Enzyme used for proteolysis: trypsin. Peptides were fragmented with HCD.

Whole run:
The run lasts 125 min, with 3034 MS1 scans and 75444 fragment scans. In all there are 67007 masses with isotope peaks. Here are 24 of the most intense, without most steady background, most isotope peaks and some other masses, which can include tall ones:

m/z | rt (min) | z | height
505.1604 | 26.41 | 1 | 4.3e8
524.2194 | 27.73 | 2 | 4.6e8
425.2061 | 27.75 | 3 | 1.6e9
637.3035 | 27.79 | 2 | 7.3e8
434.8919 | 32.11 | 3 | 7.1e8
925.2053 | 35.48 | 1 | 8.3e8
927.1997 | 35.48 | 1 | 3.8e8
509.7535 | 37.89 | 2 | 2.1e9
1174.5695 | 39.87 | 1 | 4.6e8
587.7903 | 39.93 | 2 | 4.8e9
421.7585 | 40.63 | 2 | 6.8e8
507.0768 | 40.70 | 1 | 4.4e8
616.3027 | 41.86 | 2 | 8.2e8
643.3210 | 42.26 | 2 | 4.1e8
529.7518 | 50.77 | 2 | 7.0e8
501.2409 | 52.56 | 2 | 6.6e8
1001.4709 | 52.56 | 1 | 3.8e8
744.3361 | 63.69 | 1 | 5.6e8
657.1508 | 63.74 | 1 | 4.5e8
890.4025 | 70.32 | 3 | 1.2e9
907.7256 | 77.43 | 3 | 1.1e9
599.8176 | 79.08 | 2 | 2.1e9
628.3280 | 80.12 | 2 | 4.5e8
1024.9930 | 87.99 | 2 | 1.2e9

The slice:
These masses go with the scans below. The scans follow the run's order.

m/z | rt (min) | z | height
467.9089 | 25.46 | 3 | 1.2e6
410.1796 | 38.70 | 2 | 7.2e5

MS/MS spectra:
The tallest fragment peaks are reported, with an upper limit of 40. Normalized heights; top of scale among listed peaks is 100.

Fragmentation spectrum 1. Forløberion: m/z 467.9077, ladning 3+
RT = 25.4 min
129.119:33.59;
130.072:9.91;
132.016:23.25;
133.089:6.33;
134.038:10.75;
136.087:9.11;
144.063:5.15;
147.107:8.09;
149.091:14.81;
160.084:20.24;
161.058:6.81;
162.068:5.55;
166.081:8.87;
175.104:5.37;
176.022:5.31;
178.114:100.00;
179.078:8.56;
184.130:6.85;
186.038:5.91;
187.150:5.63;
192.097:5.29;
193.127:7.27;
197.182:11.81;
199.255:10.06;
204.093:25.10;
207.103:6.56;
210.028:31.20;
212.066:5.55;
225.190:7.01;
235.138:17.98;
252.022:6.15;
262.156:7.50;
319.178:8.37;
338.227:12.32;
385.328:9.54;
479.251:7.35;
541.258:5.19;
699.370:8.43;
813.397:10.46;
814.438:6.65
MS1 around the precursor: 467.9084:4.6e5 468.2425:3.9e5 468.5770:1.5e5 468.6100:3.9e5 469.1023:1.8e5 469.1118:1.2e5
Sequences that fit:
1. GAELLSAGAGGGAAGSR (confidence 0.50)
Fragment ions: 262.156 is y2 +SR; 319.178 is y3 +G; 160.084 is y3^2+; 699.370 is b8; 813.397 is y11-H2O

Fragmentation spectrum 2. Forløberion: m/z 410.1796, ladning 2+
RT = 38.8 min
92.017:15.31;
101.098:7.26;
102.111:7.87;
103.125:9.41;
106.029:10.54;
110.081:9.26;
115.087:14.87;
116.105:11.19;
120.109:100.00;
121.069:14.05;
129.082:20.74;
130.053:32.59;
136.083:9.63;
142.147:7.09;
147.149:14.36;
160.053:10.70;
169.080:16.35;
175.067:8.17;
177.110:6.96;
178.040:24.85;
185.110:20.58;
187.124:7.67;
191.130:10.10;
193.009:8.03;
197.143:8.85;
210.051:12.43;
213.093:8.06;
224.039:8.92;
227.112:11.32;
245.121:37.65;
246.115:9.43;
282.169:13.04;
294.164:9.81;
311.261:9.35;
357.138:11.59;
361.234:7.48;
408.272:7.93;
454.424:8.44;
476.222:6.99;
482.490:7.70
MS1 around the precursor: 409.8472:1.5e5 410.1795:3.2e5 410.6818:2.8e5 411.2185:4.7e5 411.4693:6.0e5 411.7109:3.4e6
Sequences that fit:
1. DPSGFAPE (confidence 0.80)
Fragment ions: 245.121 is y2 +PE; 213.093 is b2 +DP; 357.138 is b4 +SG; 130.053 is y1-H2O

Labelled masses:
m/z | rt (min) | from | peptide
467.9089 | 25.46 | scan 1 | GAELLSAGAGGGAAGSR (only a guess)
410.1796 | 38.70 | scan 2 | DPSGFAPE (uncertain)